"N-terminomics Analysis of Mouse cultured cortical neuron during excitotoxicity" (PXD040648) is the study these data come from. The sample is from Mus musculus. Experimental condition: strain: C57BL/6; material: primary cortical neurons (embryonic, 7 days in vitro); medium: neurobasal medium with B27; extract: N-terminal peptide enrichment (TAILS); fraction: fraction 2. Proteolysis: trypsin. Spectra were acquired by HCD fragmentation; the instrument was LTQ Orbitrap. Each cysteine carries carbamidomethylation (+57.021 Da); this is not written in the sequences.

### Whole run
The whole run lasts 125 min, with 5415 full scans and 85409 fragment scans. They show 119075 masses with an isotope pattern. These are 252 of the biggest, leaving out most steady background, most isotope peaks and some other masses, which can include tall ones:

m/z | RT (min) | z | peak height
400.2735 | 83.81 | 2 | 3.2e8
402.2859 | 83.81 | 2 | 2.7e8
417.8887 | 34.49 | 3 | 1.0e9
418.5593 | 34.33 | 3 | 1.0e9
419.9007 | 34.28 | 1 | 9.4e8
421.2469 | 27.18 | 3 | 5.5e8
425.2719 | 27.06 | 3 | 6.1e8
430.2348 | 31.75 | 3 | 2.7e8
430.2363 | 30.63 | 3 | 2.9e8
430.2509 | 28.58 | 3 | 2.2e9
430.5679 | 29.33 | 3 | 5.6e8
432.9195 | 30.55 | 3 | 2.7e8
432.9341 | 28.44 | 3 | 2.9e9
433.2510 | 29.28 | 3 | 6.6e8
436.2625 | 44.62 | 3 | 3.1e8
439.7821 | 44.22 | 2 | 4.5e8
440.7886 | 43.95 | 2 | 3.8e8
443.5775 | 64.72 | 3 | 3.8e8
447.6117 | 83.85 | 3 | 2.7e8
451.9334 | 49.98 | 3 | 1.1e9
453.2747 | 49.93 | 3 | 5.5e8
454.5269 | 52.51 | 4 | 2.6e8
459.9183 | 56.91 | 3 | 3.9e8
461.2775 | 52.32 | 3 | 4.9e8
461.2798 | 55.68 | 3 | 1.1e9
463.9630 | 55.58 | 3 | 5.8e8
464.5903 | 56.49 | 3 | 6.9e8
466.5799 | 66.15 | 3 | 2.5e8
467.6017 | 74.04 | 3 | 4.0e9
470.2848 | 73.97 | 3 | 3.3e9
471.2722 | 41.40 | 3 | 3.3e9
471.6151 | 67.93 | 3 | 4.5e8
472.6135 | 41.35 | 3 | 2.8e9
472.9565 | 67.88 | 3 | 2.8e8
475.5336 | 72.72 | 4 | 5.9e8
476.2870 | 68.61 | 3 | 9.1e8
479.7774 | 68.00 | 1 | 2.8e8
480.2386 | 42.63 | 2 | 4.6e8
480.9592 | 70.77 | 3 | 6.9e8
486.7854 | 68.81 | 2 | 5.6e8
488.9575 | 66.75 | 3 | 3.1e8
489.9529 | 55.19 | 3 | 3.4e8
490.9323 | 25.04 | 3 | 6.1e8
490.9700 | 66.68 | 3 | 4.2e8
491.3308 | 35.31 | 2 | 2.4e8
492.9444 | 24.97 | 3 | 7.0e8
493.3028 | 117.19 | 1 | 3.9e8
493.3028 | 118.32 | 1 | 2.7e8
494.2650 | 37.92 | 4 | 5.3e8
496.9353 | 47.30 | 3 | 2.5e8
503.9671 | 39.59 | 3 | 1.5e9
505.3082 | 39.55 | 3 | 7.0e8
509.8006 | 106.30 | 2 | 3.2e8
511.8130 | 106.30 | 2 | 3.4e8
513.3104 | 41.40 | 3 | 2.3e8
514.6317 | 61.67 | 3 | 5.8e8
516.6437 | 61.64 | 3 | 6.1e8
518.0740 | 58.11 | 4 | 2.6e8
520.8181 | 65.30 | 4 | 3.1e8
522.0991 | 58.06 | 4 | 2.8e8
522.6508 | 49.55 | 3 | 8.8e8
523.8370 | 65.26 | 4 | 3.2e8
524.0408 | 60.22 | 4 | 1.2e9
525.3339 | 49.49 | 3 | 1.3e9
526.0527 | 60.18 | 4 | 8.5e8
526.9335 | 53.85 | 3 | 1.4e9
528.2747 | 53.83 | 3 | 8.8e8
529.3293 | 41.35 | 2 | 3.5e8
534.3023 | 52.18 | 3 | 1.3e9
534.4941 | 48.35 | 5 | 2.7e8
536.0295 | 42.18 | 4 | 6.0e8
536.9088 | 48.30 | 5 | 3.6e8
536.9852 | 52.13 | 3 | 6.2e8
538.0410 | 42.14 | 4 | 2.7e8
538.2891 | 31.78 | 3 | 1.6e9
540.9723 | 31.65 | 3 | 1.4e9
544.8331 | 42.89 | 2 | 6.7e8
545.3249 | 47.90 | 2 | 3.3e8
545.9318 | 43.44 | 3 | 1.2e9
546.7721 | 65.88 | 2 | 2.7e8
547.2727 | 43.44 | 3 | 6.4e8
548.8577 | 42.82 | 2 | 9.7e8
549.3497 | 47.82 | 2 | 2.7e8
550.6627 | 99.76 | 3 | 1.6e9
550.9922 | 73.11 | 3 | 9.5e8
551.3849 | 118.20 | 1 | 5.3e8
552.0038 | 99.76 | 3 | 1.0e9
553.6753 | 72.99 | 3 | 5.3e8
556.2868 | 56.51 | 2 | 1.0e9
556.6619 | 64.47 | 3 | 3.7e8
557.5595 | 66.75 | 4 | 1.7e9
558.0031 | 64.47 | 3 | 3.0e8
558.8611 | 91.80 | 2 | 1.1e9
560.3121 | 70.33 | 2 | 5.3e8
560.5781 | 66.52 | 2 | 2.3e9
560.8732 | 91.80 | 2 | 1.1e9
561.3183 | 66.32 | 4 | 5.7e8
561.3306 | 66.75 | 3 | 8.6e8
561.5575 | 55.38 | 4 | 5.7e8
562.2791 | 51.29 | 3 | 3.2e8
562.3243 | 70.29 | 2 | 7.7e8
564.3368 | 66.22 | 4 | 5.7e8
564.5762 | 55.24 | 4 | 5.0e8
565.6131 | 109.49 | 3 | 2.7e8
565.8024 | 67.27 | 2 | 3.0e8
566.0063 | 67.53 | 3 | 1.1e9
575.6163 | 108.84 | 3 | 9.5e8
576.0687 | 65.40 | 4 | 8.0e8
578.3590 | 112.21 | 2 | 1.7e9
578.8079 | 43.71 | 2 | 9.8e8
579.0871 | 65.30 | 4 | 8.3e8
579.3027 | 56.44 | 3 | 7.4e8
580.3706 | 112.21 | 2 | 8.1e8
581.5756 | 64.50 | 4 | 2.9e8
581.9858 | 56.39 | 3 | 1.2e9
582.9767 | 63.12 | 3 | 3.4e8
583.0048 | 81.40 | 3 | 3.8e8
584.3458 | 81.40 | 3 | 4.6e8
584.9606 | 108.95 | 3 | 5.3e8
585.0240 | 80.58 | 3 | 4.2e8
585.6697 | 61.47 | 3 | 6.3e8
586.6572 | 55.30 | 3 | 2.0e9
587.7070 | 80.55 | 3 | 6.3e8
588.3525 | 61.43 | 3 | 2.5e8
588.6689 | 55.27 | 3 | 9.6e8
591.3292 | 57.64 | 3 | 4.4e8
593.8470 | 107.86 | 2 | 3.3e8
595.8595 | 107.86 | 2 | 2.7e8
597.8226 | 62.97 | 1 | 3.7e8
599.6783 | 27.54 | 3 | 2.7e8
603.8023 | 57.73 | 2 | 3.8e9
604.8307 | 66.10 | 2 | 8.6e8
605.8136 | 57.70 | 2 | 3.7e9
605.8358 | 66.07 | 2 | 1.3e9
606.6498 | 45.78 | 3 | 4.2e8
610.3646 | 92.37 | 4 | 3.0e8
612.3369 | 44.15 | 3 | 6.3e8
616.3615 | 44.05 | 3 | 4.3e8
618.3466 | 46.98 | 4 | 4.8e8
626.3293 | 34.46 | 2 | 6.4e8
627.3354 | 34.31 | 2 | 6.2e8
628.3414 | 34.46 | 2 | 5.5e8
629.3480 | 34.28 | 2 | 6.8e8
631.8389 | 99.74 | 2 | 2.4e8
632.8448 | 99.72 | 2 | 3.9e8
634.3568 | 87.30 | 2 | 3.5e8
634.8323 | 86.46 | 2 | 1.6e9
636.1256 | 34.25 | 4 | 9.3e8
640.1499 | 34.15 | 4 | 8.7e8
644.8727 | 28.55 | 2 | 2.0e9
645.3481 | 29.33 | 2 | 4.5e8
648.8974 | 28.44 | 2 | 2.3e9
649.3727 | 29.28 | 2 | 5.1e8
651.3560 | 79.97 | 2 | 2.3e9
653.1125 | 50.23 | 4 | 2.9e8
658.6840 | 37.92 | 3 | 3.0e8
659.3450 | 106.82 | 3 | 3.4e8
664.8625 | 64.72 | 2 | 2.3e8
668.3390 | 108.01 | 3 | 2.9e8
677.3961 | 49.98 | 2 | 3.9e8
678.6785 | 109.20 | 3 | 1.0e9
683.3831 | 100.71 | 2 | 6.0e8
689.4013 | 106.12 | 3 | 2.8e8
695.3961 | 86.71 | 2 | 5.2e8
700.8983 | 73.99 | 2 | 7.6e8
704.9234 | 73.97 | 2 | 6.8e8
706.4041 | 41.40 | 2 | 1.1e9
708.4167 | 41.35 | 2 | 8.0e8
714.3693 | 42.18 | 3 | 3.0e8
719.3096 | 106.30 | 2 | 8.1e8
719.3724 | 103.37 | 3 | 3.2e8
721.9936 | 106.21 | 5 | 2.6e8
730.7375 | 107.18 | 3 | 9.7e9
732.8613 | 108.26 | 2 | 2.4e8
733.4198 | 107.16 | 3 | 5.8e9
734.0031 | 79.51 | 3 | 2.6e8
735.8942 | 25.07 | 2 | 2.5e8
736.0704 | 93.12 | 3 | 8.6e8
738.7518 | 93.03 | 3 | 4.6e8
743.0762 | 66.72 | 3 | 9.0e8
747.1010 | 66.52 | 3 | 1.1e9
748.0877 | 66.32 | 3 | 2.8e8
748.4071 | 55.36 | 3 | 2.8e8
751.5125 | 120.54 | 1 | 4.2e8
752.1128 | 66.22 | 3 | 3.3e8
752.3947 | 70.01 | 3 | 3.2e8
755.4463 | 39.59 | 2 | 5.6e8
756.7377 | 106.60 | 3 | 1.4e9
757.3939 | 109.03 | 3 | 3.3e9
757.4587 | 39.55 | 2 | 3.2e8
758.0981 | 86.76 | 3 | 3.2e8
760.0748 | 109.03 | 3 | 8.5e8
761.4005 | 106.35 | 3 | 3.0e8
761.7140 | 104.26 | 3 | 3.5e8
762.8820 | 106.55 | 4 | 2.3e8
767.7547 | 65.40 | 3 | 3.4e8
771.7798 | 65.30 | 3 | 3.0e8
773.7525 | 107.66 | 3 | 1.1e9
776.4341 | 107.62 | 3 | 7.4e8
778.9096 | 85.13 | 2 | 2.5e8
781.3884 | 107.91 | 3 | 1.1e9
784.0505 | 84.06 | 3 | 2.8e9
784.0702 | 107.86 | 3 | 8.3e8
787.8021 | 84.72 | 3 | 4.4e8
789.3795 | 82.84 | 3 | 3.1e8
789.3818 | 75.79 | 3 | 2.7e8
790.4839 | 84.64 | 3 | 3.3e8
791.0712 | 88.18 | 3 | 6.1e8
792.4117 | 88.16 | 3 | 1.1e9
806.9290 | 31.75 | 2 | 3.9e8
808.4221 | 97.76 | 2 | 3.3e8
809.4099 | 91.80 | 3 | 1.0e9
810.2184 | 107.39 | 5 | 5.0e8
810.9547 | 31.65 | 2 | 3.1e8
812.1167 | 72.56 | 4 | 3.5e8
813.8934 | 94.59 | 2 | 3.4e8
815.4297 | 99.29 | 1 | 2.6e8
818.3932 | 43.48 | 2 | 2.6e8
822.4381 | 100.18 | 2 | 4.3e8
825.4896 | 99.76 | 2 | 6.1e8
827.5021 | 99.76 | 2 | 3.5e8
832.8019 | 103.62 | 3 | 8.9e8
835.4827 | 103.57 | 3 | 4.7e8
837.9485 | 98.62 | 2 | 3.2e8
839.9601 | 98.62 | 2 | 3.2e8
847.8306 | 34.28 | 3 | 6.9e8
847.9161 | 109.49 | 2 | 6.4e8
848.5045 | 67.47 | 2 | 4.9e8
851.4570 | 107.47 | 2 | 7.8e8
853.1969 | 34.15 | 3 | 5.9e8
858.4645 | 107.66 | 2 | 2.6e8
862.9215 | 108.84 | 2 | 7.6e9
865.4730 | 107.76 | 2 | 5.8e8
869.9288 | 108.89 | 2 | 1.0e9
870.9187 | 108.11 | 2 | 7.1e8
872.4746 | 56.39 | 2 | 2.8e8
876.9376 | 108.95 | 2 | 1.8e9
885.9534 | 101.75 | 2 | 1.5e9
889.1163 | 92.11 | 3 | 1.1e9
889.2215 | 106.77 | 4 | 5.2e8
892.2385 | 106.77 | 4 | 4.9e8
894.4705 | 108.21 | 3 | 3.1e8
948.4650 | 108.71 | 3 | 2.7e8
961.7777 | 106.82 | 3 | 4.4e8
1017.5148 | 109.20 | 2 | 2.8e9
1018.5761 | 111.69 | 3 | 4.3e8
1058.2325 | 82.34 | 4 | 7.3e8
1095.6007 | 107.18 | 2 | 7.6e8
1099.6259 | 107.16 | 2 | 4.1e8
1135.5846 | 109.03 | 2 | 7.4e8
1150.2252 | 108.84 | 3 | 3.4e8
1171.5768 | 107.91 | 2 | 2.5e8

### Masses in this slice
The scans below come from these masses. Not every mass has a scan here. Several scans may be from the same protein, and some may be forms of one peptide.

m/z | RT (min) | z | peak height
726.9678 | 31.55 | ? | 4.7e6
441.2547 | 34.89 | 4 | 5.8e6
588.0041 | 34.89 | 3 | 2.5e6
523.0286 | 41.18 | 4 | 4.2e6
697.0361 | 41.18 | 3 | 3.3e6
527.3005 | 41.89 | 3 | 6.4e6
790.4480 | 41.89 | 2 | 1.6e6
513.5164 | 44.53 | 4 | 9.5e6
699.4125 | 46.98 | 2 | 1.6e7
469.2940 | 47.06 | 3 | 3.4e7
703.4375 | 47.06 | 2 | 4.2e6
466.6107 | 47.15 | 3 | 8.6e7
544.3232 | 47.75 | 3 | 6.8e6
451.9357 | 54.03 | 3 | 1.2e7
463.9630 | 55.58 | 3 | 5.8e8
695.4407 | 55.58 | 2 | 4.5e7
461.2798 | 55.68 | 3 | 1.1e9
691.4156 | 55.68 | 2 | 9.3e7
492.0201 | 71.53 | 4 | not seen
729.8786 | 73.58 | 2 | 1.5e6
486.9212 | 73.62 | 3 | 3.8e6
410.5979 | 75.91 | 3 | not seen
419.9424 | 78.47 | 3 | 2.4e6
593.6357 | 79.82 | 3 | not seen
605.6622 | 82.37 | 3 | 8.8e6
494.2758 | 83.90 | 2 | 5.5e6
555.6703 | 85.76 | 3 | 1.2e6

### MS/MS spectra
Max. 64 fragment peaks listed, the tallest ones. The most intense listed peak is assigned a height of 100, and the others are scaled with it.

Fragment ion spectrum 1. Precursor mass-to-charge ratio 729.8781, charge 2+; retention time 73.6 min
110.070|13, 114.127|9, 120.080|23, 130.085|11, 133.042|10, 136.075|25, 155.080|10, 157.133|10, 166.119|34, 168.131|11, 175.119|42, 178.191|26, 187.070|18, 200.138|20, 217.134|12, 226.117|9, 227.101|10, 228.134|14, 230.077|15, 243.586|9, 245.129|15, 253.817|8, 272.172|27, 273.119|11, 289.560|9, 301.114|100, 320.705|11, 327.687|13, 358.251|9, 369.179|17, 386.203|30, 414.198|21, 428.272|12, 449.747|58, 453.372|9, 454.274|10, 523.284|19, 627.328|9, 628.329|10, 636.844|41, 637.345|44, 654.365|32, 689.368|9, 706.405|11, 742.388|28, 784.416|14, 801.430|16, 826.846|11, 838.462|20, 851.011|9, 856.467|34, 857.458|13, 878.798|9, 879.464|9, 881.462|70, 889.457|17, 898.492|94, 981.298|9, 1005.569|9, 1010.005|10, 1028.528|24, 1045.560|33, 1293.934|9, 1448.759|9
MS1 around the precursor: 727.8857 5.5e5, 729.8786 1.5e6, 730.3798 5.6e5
Peptide matches:
#1 ADNIFPFPERPR	99%
Protein: Cytoplasmic polyadenylation element-binding protein 4 (Cpeb4, Q7TN98)
Assignments: imm(F) (120.08) | y1 (175.12) | b2 (187.07) | NI-CO internal (200.14) | FP-CO internal (217.13) | PE internal (227.10) | NI internal (228.13) | DN internal (230.08) | FP internal (245.13) | y2 (272.17) | a3 (273.12) | b3 (301.11) | a4 (386.20) | b4 (414.20) | y3 (428.27) | y7^2 (449.75) | y8^2 (523.28) | y10-NH3^2 (628.33) | y10^2 (636.84) | y5-NH3 (637.35) | y5 (654.37) | y6-NH3 (784.42) | y6 (801.43) | y7-NH3 (881.46) | y7 (898.49) | y8-NH3 (1028.53) | y8 (1045.56)

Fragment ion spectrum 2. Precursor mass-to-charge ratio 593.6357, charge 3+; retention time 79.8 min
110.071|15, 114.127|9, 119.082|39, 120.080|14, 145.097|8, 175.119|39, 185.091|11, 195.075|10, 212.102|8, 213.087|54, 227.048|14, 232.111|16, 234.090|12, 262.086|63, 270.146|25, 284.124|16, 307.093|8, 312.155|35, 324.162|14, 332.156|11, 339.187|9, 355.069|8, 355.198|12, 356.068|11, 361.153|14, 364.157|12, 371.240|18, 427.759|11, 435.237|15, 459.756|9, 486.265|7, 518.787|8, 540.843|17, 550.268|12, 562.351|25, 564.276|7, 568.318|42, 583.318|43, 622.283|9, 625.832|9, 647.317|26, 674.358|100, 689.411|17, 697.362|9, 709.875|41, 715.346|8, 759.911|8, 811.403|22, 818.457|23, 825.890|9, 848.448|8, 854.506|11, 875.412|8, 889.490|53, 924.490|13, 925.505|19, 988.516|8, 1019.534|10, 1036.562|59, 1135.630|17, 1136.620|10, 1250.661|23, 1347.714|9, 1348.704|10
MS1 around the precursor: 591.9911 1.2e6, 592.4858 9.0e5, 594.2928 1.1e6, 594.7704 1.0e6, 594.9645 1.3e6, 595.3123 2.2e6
Peptide matches:
#1 TCVAPDVFAENMK[Dimethyl]LR	80%
#2 anything else	20%
Protein: Hydroxymethylglutaryl-CoA synthase, cytoplasmic (Hmgcs1, Q8JZK9), if the peptide is right
Assignments: imm(F) (120.08) | y1 (175.12) | PD-CO internal (185.09) | PD internal (213.09) | a2 (234.09) | b2 (262.09) | APD internal (284.12) | PDV internal (312.16) | b3 (361.15) | y8^2 (518.79) | y9^2 (568.32) | y10^2 (625.83) | y11^2 (674.36) | y5 (689.41) | y12^2 (709.88) | y6 (818.46) | y7 (889.49) | y8-NH3 (1019.53) | y8 (1036.56) | y9 (1135.63) | y10 (1250.66) | y11 (1347.71)

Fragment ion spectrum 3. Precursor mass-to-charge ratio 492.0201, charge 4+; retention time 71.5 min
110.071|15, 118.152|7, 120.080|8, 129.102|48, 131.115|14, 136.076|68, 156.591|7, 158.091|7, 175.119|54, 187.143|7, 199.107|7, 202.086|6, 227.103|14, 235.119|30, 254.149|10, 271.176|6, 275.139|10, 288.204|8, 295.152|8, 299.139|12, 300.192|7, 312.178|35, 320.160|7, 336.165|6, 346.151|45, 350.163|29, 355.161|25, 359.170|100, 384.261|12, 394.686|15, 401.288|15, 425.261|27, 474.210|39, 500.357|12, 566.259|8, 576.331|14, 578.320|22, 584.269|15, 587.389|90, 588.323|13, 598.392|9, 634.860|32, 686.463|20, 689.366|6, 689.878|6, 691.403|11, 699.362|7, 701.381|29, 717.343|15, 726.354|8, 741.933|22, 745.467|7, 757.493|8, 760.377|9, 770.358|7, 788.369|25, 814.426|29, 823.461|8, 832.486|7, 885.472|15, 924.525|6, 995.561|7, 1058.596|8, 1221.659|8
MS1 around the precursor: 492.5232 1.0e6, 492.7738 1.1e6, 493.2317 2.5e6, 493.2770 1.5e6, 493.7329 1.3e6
Peptide matches:
#1 [Dimethyl]-QYYTLLNK[Dimethyl]APEYLHR	90%
Protein: Ras GTPase-activating protein-binding protein 2 (G3bp2, P97379)
Assignments: imm(H) (110.07) | a1 (129.10) | imm(Y) (136.08) | y2^2 (156.59) | y1-NH3 (158.09) | y1 (175.12) | PE-CO internal (199.11) | PE internal (227.10) | NK[Dimethyl] internal (271.18) | y2-NH3 (295.15) | y2 (312.18) | b2 (320.16) | LNK[Dimethyl] internal (384.26) | y3 (425.26) | b4-H2O (566.26) | b9^2 (576.33) | y9^2 (578.32) | b4 (584.27) | y4 (588.32) | y10^2 (634.86) | b11^2 (689.37) | y11^2 (691.40) | y5-H2O (699.36) | y12^2 (741.93) | y6 (814.43) | y13^2 (823.46) | y7 (885.47)

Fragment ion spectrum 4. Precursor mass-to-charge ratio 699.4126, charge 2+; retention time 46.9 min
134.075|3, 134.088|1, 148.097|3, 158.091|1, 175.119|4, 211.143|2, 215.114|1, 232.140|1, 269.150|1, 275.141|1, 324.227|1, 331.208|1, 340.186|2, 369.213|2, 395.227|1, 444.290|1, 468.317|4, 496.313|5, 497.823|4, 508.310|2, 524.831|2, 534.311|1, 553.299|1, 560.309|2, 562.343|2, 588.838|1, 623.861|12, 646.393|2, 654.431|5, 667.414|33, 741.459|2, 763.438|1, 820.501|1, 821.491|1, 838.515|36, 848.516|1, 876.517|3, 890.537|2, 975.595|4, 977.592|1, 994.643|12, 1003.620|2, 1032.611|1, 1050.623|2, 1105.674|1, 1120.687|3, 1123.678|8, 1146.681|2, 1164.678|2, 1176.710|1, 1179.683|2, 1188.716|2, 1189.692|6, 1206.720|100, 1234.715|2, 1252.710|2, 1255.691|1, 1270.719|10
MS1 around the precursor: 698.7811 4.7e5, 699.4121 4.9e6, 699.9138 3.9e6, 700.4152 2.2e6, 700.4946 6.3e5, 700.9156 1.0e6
Peptide matches:
#1 [Dimethyl]-VM[Oxidation]EK[Dimethyl]PSPLLVGR	90%
Protein: Ras GTPase-activating protein-binding protein 2 (G3bp2, P97379) (or a close relative)
Assignments: y1-NH3 (158.09) | y1 (175.12) | b2-CH4SO (211.14) | y2-NH3 (215.11) | y2 (232.14) | b2 (275.14) | PLL internal (324.23) | y3 (331.21) | b3-CH4SO (340.19) | PSPL internal (395.23) | y4 (444.29) | b4-CH4SO (496.31) | y9^2 (497.82) | PSPLL internal (508.31) | b9^2 (534.31) | b4 (560.31) | y10^2 (562.34) | y6 (654.43) | p-CH4SO^2 (667.41) | y7 (741.46) | y8-H2O (820.50) | y8-NH3 (821.49) | y8 (838.52) | b8-CH4SO (890.54) | y9 (994.64) | b9-CH4SO (1003.62) | y10-H2O (1105.67) | y10 (1123.68) | y11-CH4SO (1206.72) | y11-H2O (1252.71) | y11 (1270.72)

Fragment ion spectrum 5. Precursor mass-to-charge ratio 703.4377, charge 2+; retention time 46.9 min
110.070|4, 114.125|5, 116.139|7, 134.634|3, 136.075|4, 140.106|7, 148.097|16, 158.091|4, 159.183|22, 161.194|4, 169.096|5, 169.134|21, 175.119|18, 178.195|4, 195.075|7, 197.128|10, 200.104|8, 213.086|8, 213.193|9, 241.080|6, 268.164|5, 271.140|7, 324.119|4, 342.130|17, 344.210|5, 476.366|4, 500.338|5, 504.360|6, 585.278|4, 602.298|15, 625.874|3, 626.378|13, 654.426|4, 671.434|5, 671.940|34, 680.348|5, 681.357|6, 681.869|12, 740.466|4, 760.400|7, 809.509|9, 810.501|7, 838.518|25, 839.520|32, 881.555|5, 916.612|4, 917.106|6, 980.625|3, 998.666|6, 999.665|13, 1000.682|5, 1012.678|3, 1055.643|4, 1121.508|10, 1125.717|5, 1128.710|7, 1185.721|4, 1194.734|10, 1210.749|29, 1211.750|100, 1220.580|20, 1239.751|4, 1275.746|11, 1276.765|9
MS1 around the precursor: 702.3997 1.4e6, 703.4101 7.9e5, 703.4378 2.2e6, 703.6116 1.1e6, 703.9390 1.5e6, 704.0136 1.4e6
Peptide matches:
#1 [Dimethyl:2H(4)]-VM[Oxidation]EK[Dimethyl:2H(4)]PSPLLVGR	40%
#2 anything else	60%
Protein: Ras GTPase-activating protein-binding protein 2 (G3bp2, P97379) (or a close relative), if the peptide is right
Assignments: y1-NH3 (158.09) | y1 (175.12) | b3-CH4SO (344.21) | b4-CH4SO (504.36) | y6 (654.43) | p-CH4SO^2 (671.43) | y8 (838.52) | y9 (998.67) | y11-CH4SO (1210.75)

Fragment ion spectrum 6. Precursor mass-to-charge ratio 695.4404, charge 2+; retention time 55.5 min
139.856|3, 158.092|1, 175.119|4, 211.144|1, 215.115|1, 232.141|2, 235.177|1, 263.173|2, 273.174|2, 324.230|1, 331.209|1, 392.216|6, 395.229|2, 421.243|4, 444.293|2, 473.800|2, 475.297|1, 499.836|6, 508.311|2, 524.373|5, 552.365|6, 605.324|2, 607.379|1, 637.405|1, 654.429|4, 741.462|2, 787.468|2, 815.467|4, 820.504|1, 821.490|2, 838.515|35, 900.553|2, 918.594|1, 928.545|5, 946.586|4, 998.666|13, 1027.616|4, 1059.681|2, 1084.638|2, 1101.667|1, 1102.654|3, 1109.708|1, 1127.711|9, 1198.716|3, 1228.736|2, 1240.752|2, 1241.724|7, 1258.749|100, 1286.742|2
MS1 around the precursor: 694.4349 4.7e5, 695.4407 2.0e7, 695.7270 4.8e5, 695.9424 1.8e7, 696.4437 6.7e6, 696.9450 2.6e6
Against scan 4, the neutral mass is about 7.94 Da lighter. Shared peaks include that scan's y1, y2, y3, y4, y6, y7 and y8. Moved by the same mass: scan 4's b4 to 552.37.
Peptide matches:
#1 [Dimethyl:2H(4)]-VMEK[Dimethyl:2H(4)]PSPLLVGR	90%
Protein: Ras GTPase-activating protein-binding protein 2 (G3bp2, P97379) (or a close relative)
Assignments: y1-NH3 (158.09) | y1 (175.12) | PL internal (211.14) | y2-NH3 (215.12) | y2 (232.14) | a2 (235.18) | b2 (263.17) | PLL internal (324.23) | y3 (331.21) | b3 (392.22) | PSPL internal (395.23) | MEK[Dimethyl:2H(4)] internal (421.24) | y4 (444.29) | b8^2 (473.80) | y9^2 (499.84) | PSPLL internal (508.31) | a4 (524.37) | b4 (552.37) | PSPLLV internal (607.38) | y6-NH3 (637.41) | y6 (654.43) | y7 (741.46) | y8-H2O (820.50) | y8-NH3 (821.49) | y8 (838.52) | a8 (918.59) | b8 (946.59) | y9 (998.67) | b9 (1059.68) | y10-H2O (1109.71) | y10 (1127.71) | y11-NH3 (1241.72) | y11 (1258.75)

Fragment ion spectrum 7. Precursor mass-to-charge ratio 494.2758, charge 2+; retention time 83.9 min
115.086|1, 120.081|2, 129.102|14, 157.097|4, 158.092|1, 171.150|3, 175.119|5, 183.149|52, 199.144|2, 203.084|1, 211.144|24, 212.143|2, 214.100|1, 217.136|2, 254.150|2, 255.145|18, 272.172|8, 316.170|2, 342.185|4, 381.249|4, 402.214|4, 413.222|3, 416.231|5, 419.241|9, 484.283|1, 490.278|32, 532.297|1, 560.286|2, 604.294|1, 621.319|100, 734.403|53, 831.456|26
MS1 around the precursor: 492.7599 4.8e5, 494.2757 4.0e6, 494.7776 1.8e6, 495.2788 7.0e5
Peptide matches:
#1 GVPLMAFPR	99%
Protein: Phospholipid phosphatase-related protein type 1 (Plppr1, Q8BFZ2)
Assignments: imm(F) (120.08) | a2 (129.10) | b2 (157.10) | y1-NH3 (158.09) | y1 (175.12) | PL-CO internal (183.15) | MA internal (203.08) | PL internal (211.14) | b3 (254.15) | y2-NH3 (255.15) | y2 (272.17) | LMA internal (316.17) | PLM internal (342.19) | y3-NH3 (402.21) | PLMA internal (413.22) | y7^2 (416.23) | y3 (419.24) | y4 (490.28) | y5-NH3 (604.29) | y5 (621.32) | y6 (734.40) | y7 (831.46)

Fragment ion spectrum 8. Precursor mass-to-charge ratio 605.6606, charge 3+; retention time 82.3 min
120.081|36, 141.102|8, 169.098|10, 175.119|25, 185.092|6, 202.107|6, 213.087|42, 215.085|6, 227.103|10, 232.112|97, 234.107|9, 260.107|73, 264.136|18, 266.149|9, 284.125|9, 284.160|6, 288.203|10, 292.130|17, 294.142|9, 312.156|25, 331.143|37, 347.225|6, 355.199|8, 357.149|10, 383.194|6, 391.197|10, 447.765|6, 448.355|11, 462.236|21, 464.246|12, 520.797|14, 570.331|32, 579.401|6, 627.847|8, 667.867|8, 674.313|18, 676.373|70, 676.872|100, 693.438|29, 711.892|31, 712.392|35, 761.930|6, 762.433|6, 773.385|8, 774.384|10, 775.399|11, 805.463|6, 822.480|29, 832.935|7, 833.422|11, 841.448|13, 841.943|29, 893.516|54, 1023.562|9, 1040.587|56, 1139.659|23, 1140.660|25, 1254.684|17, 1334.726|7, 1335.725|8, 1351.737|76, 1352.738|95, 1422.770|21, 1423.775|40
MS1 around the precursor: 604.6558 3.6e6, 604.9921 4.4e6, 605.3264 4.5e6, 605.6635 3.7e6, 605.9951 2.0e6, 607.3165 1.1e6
Peptide matches:
#1 [Dimethyl:2H(4)]-TCVAPDVFAENMK[Dimethyl:2H(4)]LR	90%
Protein: Hydroxymethylglutaryl-CoA synthase, cytoplasmic (Hmgcs1, Q8JZK9)
Assignments: imm(F) (120.08) | AP-CO internal (141.10) | AP internal (169.10) | y1 (175.12) | PD-CO internal (185.09) | PD internal (213.09) | CV-CO internal (232.11) | CV internal (260.11) | a2 (266.15) | APD internal (284.13) | y2 (288.20) | b2 (294.14) | PDV internal (312.16) | CVA internal (331.14) | y5^2 (347.23) | VAPD internal (383.19) | y3 (448.36) | b4 (464.25) | y8^2 (520.80) | y9^2 (570.33) | y4 (579.40) | y10^2 (627.85) | y11-NH3^2 (667.87) | y11^2 (676.37) | y11^2 iso1 (676.87) | y5 (693.44) | y12^2 (711.89) | y12^2 iso1 (712.39) | b7 (775.40) | y6-NH3 (805.46) | y6 (822.48) | y14-NH3^2 (832.94) | y14^2 (841.45) | y7 (893.52) | y8-NH3 (1023.56) | y8 (1040.59) | y9 (1139.66) | y9 iso1 (1140.66) | y10 (1254.68) | y11-NH3 (1334.73) | y11-NH3 iso1 (1335.73) | y11 (1351.74) | y11 iso1 (1352.74) | y12 (1422.77)

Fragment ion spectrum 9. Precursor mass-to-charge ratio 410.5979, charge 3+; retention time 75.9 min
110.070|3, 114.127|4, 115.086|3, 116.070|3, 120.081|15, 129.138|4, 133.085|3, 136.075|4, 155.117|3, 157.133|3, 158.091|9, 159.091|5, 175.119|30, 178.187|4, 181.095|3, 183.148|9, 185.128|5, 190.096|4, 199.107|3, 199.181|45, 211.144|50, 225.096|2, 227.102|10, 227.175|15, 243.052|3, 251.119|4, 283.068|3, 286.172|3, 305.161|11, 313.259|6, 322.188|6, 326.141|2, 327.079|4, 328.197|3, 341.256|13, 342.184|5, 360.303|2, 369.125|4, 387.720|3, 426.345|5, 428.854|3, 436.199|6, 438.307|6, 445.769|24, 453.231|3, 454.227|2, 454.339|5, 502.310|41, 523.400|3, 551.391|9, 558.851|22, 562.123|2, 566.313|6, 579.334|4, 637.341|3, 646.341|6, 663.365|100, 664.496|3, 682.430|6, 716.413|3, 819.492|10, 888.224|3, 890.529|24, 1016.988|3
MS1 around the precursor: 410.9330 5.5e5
Peptide matches:
#1 ILIAK[Dimethyl]PIMFR	90%
Protein: Ras GTPase-activating protein-binding protein 2 (G3bp2, P97379)
Assignments: imm(F) (120.08) | IA-CO internal (157.13) | y1-NH3 (158.09) | y1 (175.12) | PI-CO internal (183.15) | IA internal (185.13) | a2 (199.18) | PI internal (211.14) | b2 (227.18) | y2-NH3 (305.16) | y2 (322.19) | IAK[Dimethyl] internal (341.26) | PIM internal (342.18) | y3-NH3 (436.20) | IAK[Dimethyl]P internal (438.31) | y7^2 (445.77) | y3 (453.23) | LIAK[Dimethyl] internal (454.34) | y8^2 (502.31) | y9^2 (558.85) | y4 (566.31) | y5-NH3 (646.34) | y5 (663.37) | y6 (819.49) | y7 (890.53)

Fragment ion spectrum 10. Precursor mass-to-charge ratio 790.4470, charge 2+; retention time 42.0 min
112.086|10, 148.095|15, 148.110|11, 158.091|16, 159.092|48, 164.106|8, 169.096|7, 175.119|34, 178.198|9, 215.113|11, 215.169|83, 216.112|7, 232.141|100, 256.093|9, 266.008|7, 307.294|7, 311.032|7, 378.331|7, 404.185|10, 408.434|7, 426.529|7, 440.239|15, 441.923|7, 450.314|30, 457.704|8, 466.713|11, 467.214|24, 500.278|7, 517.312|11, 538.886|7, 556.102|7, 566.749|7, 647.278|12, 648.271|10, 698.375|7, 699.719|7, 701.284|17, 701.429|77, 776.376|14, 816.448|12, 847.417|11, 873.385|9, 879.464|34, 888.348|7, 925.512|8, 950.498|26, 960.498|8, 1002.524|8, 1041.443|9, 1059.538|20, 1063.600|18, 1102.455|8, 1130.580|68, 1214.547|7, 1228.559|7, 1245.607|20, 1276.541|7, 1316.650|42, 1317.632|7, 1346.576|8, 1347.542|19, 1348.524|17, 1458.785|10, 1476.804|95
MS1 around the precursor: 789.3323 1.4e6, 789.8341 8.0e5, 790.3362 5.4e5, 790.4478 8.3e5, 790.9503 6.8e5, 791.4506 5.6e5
Peptide matches:
#1 [Dimethyl:2H(4)]-AK[Dimethyl:2H(4)]ADAGGEDAILQTR	90%
Protein: Ubiquitin-like-conjugating enzyme ATG3 (Atg3, Q9CPX6)
Assignments: imm(R-NH3) (112.09) | y1-NH3 (158.09) | y1 (175.12) | a3 (307.29) | b9^2 (440.24) | b4 (450.31) | y4-NH3 (500.28) | y4 (517.31) | y6 (701.43) | y7 (816.45) | b9 (879.46) | b10 (950.50) | y9 (1002.52) | y10 (1059.54) | b11 (1063.60) | y11 (1130.58) | y12-NH3 (1228.56) | y12 (1245.61) | y13 (1316.65) | y14-H2O (1458.79) | y14 (1476.80)

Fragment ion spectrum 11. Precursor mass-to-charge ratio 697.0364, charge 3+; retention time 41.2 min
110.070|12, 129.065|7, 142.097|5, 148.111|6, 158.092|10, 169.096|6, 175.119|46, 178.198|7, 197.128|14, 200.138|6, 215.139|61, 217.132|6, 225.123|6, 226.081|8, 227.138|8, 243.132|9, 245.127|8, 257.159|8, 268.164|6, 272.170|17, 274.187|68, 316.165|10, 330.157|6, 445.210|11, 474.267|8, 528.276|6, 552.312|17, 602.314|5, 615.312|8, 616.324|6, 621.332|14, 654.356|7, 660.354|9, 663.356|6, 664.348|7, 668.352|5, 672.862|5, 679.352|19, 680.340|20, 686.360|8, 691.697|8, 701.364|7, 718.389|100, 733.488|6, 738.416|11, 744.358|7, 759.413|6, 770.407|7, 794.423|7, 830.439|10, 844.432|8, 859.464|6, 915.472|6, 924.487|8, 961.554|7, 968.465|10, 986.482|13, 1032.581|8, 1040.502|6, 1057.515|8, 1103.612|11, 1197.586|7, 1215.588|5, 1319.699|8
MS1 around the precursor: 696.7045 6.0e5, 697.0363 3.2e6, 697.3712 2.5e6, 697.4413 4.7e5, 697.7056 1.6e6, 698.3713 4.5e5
Peptide matches:
#1 EIENQK[Dimethyl]TDAASK[Dimethyl]PFAEVR	90%
Protein: Peptidyl-prolyl cis-trans isomerase G (Ppig, A2AR02)
Assignments: y1-NH3 (158.09) | y1 (175.12) | a2 (215.14) | PF-CO internal (217.13) | b2-H2O (225.12) | b2 (243.13) | PF internal (245.13) | y2-NH3 (257.16) | y2 (274.19) | PFA internal (316.17) | PFAE internal (445.21) | y4 (474.27) | ENQK[Dimethyl] internal (528.28) | y10^2 (552.31) | y16^3 (616.32) | y5 (621.33) | y12^2 (660.35) | b12^2 (686.36) | y6-NH3 (701.36) | y6 (718.39) | y13^2 (738.42) | b6 (770.41) | y15^2 (859.46) | y16-NH3^2 (915.47) | y8 (961.55) | b8-H2O (968.47) | b8 (986.48) | y9 (1032.58) | b9-NH3 (1040.50) | b9 (1057.52) | y10 (1103.61) | b11-H2O (1197.59) | b11 (1215.59) | y12 (1319.70)

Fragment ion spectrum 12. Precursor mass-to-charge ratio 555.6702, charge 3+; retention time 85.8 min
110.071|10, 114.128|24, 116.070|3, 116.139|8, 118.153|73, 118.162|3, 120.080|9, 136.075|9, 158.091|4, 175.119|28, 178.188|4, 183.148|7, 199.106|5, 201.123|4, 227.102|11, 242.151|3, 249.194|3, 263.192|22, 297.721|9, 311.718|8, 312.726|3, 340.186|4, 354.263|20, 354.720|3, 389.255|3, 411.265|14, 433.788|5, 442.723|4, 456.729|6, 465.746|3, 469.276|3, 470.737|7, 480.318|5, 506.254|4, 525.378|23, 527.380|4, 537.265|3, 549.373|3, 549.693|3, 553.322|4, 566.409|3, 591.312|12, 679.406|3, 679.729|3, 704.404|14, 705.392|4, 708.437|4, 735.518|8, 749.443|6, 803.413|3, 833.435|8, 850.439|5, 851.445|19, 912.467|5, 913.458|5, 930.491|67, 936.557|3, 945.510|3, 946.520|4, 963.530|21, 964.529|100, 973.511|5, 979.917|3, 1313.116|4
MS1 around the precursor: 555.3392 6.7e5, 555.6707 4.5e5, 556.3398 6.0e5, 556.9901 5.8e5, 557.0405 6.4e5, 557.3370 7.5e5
Peptide matches:
#1 [Dimethyl]-LK[Dimethyl]VQPIPELSELSR	90%
Protein: Unconventional myosin-XVIIIa (Myo18a, Q9JMH9)
Assignments: a1 (114.13) | y1-NH3 (158.09) | y1 (175.12) | b4^2 (263.19) | b5^2 (311.72) | IPE internal (340.19) | y8^2 (465.75) | b4 (525.38) | y5 (591.31) | y6 (704.40) | b6 (735.52) | y7 (833.44) | y8-NH3 (913.46) | y8 (930.49)

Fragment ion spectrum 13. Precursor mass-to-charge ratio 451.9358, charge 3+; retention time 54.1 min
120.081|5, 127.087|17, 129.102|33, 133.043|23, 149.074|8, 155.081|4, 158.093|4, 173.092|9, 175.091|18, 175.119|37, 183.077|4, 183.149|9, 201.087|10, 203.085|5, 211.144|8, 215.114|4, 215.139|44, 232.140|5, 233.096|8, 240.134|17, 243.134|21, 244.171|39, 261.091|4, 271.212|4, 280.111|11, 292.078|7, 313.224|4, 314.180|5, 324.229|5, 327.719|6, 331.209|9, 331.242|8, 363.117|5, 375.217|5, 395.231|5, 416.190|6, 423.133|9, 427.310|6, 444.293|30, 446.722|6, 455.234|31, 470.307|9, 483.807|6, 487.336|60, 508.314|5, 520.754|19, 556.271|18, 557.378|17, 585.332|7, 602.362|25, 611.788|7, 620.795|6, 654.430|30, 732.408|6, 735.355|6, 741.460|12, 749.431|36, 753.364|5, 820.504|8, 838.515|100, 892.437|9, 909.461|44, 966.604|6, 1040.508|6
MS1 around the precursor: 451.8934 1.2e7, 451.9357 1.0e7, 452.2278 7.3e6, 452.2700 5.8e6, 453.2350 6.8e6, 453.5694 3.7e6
Peptide matches: unidentified

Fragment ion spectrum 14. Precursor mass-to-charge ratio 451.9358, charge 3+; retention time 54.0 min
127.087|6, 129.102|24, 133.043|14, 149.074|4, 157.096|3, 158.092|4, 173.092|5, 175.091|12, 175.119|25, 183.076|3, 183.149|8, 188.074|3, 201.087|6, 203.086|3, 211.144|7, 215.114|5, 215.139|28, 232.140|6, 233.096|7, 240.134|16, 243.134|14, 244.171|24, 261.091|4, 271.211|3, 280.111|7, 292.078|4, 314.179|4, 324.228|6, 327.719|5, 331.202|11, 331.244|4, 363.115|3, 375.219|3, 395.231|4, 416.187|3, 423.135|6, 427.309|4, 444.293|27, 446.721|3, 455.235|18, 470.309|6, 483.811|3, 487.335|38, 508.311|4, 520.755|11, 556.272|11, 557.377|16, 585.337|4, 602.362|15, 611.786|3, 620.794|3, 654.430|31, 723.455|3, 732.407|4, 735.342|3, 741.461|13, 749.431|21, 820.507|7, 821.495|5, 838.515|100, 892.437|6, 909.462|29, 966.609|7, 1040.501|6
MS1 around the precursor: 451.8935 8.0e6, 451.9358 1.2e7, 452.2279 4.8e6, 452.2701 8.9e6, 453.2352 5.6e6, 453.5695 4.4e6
Peptide matches: unassigned

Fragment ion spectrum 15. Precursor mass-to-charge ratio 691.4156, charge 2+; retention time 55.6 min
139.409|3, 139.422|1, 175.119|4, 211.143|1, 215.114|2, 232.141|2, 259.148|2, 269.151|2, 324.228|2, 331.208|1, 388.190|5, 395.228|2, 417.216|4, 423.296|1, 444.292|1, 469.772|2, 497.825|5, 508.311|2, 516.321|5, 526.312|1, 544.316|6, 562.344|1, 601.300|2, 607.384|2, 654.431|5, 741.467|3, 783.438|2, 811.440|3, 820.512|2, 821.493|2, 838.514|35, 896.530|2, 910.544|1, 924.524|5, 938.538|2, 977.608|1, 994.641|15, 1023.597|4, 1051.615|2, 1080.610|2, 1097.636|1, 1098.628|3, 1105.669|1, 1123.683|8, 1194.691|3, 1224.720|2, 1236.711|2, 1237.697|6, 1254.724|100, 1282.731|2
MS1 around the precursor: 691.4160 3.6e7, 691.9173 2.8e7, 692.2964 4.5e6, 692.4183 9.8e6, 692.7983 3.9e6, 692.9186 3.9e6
Against scan 4, the neutral mass is about 15.99 Da lighter. The peaks in common include that scan's y4, y6, y7, y8, y9, y9^2, y10 and y10^2. Shifted by that mass, divided by the ion's charge: scan 4's b2 to 259.15, b4 to 544.32, b9^2 to 526.31, y11 to 1254.72.
Peptide matches:
#1 [Dimethyl]-VMEK[Dimethyl]PSPLLVGR	90%
Protein: Ras GTPase-activating protein-binding protein 2 (G3bp2, P97379) (or a close relative)
Assignments: y1 (175.12) | PL internal (211.14) | y2-NH3 (215.11) | y2 (232.14) | b2 (259.15) | PLL internal (324.23) | y3 (331.21) | b3 (388.19) | PSPL internal (395.23) | MEK[Dimethyl] internal (417.22) | PLLV internal (423.30) | y4 (444.29) | b8^2 (469.77) | y9^2 (497.83) | PSPLL internal (508.31) | a4 (516.32) | b9^2 (526.31) | b4 (544.32) | y10^2 (562.34) | PSPLLV internal (607.38) | y6 (654.43) | y7 (741.47) | y8-NH3 (821.49) | y8 (838.51) | a8 (910.54) | b8 (938.54) | y9-NH3 (977.61) | y9 (994.64) | b9 (1051.62) | y10-H2O (1105.67) | y10 (1123.68) | y11-H2O (1236.71) | y11-NH3 (1237.70) | y11 (1254.72)

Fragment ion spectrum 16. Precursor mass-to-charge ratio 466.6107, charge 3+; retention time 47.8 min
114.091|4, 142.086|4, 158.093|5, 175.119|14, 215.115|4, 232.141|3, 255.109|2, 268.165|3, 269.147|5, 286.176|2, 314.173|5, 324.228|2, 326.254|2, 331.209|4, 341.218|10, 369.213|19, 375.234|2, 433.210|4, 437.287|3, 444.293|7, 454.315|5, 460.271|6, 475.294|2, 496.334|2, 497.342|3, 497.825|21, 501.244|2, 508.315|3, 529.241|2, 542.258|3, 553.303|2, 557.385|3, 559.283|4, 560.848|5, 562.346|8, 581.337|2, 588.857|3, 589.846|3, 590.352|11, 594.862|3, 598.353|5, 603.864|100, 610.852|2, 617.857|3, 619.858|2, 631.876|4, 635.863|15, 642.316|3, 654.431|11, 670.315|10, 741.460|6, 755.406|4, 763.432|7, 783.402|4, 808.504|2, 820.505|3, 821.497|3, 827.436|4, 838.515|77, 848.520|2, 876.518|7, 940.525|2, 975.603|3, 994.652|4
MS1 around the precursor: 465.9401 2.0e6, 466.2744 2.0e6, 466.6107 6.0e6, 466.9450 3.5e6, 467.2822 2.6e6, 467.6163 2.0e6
The same neutral mass as scan 4, at another charge. Recurring here: scan 4's y2, y3, y4, y6, y7, y8, y9^2 and y10^2.
Peptide matches:
#1 [Dimethyl]-VM[Oxidation]EK[Dimethyl]PSPLLVGR	90%
Protein: Ras GTPase-activating protein-binding protein 2 (G3bp2, P97379) (or a close relative)
Assignments: y1-NH3 (158.09) | y1 (175.12) | y2-NH3 (215.12) | y2 (232.14) | PLL internal (324.23) | y3 (331.21) | K[Dimethyl]PS internal (341.22) | y10^3 (375.23) | M[Oxidation]EK[Dimethyl] internal (433.21) | y4 (444.29) | y9^2 (497.83) | PSPLL internal (508.32) | y10^2 (562.35) | y11-CH4SO^2 (603.86) | y11^2 (635.86) | y6 (654.43) | y7 (741.46) | y8-H2O (820.51) | y8 (838.52)

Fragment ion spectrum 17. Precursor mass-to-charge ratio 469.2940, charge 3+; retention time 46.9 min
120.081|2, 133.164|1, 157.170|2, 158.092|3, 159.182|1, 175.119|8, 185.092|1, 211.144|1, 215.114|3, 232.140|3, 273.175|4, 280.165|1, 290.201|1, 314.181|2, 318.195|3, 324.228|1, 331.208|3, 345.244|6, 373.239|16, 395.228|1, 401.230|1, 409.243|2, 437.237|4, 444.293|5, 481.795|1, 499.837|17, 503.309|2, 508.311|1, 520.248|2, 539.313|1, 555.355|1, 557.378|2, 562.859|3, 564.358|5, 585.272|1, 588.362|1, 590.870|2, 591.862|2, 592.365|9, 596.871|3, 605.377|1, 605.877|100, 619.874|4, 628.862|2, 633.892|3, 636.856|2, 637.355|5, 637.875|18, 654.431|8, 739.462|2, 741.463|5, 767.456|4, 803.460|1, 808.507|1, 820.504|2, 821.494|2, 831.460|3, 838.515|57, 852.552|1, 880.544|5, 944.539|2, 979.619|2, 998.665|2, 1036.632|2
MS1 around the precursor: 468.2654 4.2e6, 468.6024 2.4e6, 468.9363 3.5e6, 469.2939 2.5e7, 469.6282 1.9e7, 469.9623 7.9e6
Against scan 6, this peptide measures about 15.99 Da heavier. Recurring here: that scan's y2, y3, y4, y6, y7, y8, y9 and y9^2. Shifted by that mass, divided by the ion's charge: that scan's b8^2 to 481.80.
Peptide matches:
#1 [Dimethyl:2H(4)]-VM[Oxidation]EK[Dimethyl:2H(4)]PSPLLVGR	90%
Protein: Ras GTPase-activating protein-binding protein 2 (G3bp2, P97379) (or a close relative)
Assignments: y1-NH3 (158.09) | y1 (175.12) | PS internal (185.09) | PL internal (211.14) | y2-NH3 (215.11) | y2 (232.14) | EK[Dimethyl:2H(4)] internal (290.20) | y3-NH3 (314.18) | PLL internal (324.23) | y3 (331.21) | K[Dimethyl:2H(4)]PS internal (345.24) | PSPL internal (395.23) | M[Oxidation]EK[Dimethyl:2H(4)] internal (437.24) | y4 (444.29) | b8^2 (481.80) | y9^2 (499.84) | PSPLL internal (508.31) | y10-H2O^2 (555.36) | y5 (557.38) | y10^2 (564.36) | y11-CH4SO^2 (605.88) | y11^2 (637.88) | y6 (654.43) | y7 (741.46) | y8-H2O (820.50) | y8-NH3 (821.49) | y8 (838.52) | y9 (998.67)

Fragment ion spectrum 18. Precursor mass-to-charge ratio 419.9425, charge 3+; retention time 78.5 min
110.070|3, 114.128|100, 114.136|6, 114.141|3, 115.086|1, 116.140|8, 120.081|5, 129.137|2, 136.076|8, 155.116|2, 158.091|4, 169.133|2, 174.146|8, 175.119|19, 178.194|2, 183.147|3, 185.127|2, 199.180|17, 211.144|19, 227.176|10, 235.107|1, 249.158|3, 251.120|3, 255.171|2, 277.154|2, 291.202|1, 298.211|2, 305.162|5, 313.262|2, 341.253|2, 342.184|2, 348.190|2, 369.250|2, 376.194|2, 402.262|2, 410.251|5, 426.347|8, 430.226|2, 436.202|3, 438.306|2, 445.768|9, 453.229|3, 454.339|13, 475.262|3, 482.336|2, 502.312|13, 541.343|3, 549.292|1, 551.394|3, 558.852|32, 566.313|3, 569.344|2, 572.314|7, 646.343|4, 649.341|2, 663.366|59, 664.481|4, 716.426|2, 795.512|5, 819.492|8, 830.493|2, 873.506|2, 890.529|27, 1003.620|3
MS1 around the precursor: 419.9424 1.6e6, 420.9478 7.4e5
Compared with scan 9, the neutral mass is about 28.03 Da heavier. The peaks in common include scan 9's y3, y4, y5, y6, y7, y7^2, y8^2 and y9^2.
Peptide matches:
#1 [Dimethyl]-ILIAK[Dimethyl]PIMFR	90%
Protein: Ras GTPase-activating protein-binding protein 2 (G3bp2, P97379)
Assignments: a1 (114.13) | imm(F) (120.08) | y1-NH3 (158.09) | y1 (175.12) | PI-CO internal (183.15) | IA internal (185.13) | LI-CO internal (199.18) | PI internal (211.14) | LI internal (227.18) | LIA internal (298.21) | y2-NH3 (305.16) | IAK[Dimethyl] internal (341.25) | PIM internal (342.18) | y6^2 (410.25) | y3-NH3 (436.20) | IAK[Dimethyl]P internal (438.31) | y7^2 (445.77) | y3 (453.23) | LIAK[Dimethyl] internal (454.34) | y8^2 (502.31) | y9^2 (558.85) | y4 (566.31) | y5-NH3 (646.34) | y5 (663.37) | y6 (819.49) | y7-NH3 (873.51) | y7 (890.53) | y8 (1003.62)

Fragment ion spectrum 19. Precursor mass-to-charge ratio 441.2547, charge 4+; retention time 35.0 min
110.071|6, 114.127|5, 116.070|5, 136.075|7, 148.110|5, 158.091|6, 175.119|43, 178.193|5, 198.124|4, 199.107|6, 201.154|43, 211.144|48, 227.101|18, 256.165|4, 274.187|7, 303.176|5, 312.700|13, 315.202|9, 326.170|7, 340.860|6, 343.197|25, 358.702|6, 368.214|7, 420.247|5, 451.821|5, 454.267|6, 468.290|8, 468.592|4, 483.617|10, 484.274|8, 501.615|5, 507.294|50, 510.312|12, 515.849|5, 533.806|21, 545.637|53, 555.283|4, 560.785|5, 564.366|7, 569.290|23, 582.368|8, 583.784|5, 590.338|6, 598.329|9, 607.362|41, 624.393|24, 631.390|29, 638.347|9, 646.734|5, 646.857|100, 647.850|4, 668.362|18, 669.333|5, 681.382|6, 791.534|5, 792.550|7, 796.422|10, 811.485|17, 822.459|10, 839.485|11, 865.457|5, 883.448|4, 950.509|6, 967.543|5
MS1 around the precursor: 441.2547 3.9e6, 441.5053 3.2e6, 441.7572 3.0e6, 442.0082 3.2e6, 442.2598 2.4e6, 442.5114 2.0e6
Peptide matches:
#1 [Dimethyl]-VDAK[Dimethyl]PEVQSQPPRVR	90%
Protein: Ras GTPase-activating protein-binding protein 2 (G3bp2, P97379)
Assignments: y1-NH3 (158.09) | y1 (175.12) | PE-CO internal (199.11) | PE internal (227.10) | y2 (274.19) | y5^2 (312.70) | PEV internal (326.17) | DAK[Dimethyl] internal (343.20) | y6-NH3^2 (368.21) | y7^2 (420.25) | AK[Dimethyl]PE internal (454.27) | y12^3 (483.62) | y8^2 (484.27) | y13^3 (507.29) | y4-NH3 (510.31) | y9^2 (533.81) | y14^3 (545.64) | y10^2 (598.33) | y5-NH3 (607.36) | y5 (624.39) | y11-NH3^2 (638.35) | y11^2 (646.86) | y7-NH3 (822.46) | y7 (839.49) | y8-NH3 (950.51) | y8 (967.54)

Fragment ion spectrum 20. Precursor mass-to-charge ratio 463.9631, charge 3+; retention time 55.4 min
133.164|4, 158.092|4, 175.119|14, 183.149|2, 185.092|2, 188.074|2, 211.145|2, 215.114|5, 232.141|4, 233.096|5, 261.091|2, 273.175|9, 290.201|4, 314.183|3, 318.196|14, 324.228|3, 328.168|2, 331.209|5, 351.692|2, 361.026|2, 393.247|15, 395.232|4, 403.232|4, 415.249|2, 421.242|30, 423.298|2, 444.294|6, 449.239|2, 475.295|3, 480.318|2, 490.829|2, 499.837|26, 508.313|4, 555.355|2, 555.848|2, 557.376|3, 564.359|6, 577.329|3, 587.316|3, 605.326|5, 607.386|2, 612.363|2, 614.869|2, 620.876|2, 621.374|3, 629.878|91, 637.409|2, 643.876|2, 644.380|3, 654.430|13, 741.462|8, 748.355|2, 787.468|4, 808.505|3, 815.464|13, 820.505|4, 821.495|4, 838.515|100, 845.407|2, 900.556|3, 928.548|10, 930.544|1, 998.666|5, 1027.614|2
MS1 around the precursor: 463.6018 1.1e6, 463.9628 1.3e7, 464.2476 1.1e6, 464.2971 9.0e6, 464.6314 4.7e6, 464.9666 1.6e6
The same neutral mass as scan 6, in a different charge state and at about the same time. Recurring here: scan 6's y2, y3, y4, y6, y7, y8, y9 and y9^2.
Peptide matches:
#1 [Dimethyl:2H(4)]-VMEK[Dimethyl:2H(4)]PSPLLVGR	90%
Protein: Ras GTPase-activating protein-binding protein 2 (G3bp2, P97379) (or a close relative)
Assignments: y1-NH3 (158.09) | y1 (175.12) | PL-CO internal (183.15) | PS internal (185.09) | PL internal (211.15) | y2-NH3 (215.11) | y2 (232.14) | ME-CO internal (233.10) | ME internal (261.09) | EK[Dimethyl:2H(4)] internal (290.20) | y3-NH3 (314.18) | PLL internal (324.23) | y3 (331.21) | PSPL internal (395.23) | MEK[Dimethyl:2H(4)]-H2O internal (403.23) | MEK[Dimethyl:2H(4)] internal (421.24) | PLLV internal (423.30) | y4 (444.29) | PLLVG internal (480.32) | y9-H2O^2 (490.83) | y9^2 (499.84) | PSPLL internal (508.31) | y10-H2O^2 (555.36) | y10-NH3^2 (555.85) | y5 (557.38) | y10^2 (564.36) | PSPLLV internal (607.39) | y11-H2O^2 (620.88) | y11-H2O^2 iso1 (621.37) | y11^2 (629.88) | y6-NH3 (637.41) | y6 (654.43) | y7 (741.46) | y8-H2O (820.51) | y8-NH3 (821.50) | y8 (838.52) | y9 (998.67)

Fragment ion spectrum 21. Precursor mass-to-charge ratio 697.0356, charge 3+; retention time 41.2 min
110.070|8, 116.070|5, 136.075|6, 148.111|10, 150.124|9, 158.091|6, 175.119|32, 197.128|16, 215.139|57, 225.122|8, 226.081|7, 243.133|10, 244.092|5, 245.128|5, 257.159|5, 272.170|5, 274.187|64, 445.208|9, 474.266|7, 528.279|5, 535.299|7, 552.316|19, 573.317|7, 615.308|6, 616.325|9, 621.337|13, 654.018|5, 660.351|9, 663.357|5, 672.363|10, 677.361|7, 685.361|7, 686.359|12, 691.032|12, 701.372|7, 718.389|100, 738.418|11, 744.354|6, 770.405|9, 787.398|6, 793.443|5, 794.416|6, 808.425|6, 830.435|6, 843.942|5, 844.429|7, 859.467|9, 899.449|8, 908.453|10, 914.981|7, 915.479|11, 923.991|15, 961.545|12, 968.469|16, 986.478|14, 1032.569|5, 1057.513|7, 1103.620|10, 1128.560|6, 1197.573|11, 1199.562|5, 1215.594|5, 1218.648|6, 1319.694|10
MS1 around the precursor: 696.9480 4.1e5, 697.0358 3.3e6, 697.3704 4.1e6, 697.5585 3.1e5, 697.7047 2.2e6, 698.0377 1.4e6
Same precursor as scan 11 and at about the same time. The peaks in common include that scan's y9, y10, y10^2, y12, y12^2, y13^2, y15^2 and y16^3.
Peptide matches:
#1 EIENQK[Dimethyl]TDAASK[Dimethyl]PFAEVR	90%
Protein: Peptidyl-prolyl cis-trans isomerase G (Ppig, A2AR02)
Assignments: y1-NH3 (158.09) | y1 (175.12) | a2 (215.14) | b2-H2O (225.12) | EN-H2O internal (226.08) | b2 (243.13) | EN internal (244.09) | PF internal (245.13) | y2-NH3 (257.16) | y2 (274.19) | PFAE internal (445.21) | y4 (474.27) | ENQK[Dimethyl] internal (528.28) | y10^2 (552.32) | y16^3 (616.33) | y5 (621.34) | y17^3 (654.02) | y12^2 (660.35) | b12-H2O^2 (677.36) | b12^2 (686.36) | p-H2O^3 (691.03) | y6-NH3 (701.37) | y6 (718.39) | y13^2 (738.42) | b6 (770.41) | y14-H2O^2 (793.44) | b14^2 (808.43) | b15^2 (843.94) | y15^2 (859.47) | b16-H2O^2 (899.45) | b16^2 (908.45) | y16-H2O^2 (914.98) | y16-NH3^2 (915.48) | y16^2 (923.99) | y8 (961.55) | b8-H2O (968.47) | b8 (986.48) | y9 (1032.57) | b9 (1057.51) | y10 (1103.62) | b10 (1128.56) | b11-H2O (1197.57) | b11 (1215.59) | y11 (1218.65) | y12 (1319.69)

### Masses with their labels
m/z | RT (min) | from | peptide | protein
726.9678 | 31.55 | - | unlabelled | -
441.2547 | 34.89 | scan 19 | [Dimethyl]-VDAK[Dimethyl]PEVQSQPPRVR | G3bp2
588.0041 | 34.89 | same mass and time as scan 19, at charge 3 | [Dimethyl]-VDAK[Dimethyl]PEVQSQPPRVR | G3bp2
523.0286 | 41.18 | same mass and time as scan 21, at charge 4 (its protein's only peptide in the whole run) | EIENQK[Dimethyl]TDAASK[Dimethyl]PFAEVR | Ppig (rests on one peptide)
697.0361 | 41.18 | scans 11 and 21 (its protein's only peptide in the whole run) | EIENQK[Dimethyl]TDAASK[Dimethyl]PFAEVR | Ppig (rests on one peptide)
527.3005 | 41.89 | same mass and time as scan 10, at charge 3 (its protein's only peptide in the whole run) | [Dimethyl:2H(4)]-AK[Dimethyl:2H(4)]ADAGGEDAILQTR | Atg3 (rests on one peptide)
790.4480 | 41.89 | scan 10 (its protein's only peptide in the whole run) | [Dimethyl:2H(4)]-AK[Dimethyl:2H(4)]ADAGGEDAILQTR | Atg3 (rests on one peptide)
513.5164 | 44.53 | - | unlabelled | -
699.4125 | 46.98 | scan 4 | [Dimethyl]-VM[Oxidation]EK[Dimethyl]PSPLLVGR | G3bp2 (or a close relative)
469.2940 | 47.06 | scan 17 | [Dimethyl:2H(4)]-VM[Oxidation]EK[Dimethyl:2H(4)]PSPLLVGR | G3bp2 (or a close relative)
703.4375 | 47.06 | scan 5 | [Dimethyl:2H(4)]-VM[Oxidation]EK[Dimethyl:2H(4)]PSPLLVGR (only a guess) | G3bp2 (or a close relative), if the peptide is right
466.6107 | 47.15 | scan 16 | [Dimethyl]-VM[Oxidation]EK[Dimethyl]PSPLLVGR | G3bp2 (or a close relative)
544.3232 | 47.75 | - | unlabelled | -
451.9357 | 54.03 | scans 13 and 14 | unlabelled | -
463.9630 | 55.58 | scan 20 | [Dimethyl:2H(4)]-VMEK[Dimethyl:2H(4)]PSPLLVGR | G3bp2 (or a close relative)
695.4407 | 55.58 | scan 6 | [Dimethyl:2H(4)]-VMEK[Dimethyl:2H(4)]PSPLLVGR | G3bp2 (or a close relative)
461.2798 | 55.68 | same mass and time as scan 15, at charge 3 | [Dimethyl]-VMEK[Dimethyl]PSPLLVGR | G3bp2 (or a close relative)
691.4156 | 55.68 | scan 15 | [Dimethyl]-VMEK[Dimethyl]PSPLLVGR | G3bp2 (or a close relative)
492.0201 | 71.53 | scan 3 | [Dimethyl]-QYYTLLNK[Dimethyl]APEYLHR | G3bp2
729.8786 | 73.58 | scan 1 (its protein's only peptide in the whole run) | ADNIFPFPERPR | Cpeb4 (rests on one peptide)
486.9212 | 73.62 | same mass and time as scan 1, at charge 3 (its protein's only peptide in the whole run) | ADNIFPFPERPR | Cpeb4 (rests on one peptide)
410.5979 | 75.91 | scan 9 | ILIAK[Dimethyl]PIMFR | G3bp2
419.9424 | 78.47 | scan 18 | [Dimethyl]-ILIAK[Dimethyl]PIMFR | G3bp2
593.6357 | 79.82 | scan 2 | TCVAPDVFAENMK[Dimethyl]LR (uncertain) | Hmgcs1, if the peptide is right
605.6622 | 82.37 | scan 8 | [Dimethyl:2H(4)]-TCVAPDVFAENMK[Dimethyl:2H(4)]LR | Hmgcs1
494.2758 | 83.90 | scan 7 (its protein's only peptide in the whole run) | GVPLMAFPR | Plppr1 (rests on one peptide)
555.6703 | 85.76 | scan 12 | [Dimethyl]-LK[Dimethyl]VQPIPELSELSR | Myo18a

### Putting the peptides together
- Scans 3, 4, 6, 9, 15, 16, 17, 18, 19 and 20: 4 peptides of Ras GTPase-activating protein-binding protein 2 (G3bp2, P97379). These scans cover residues 2-13, 18-32, 278-292 and 388-397 of its 482 residues. 1 of the peptides could also come from a close relative. Scan 5 may belong here too.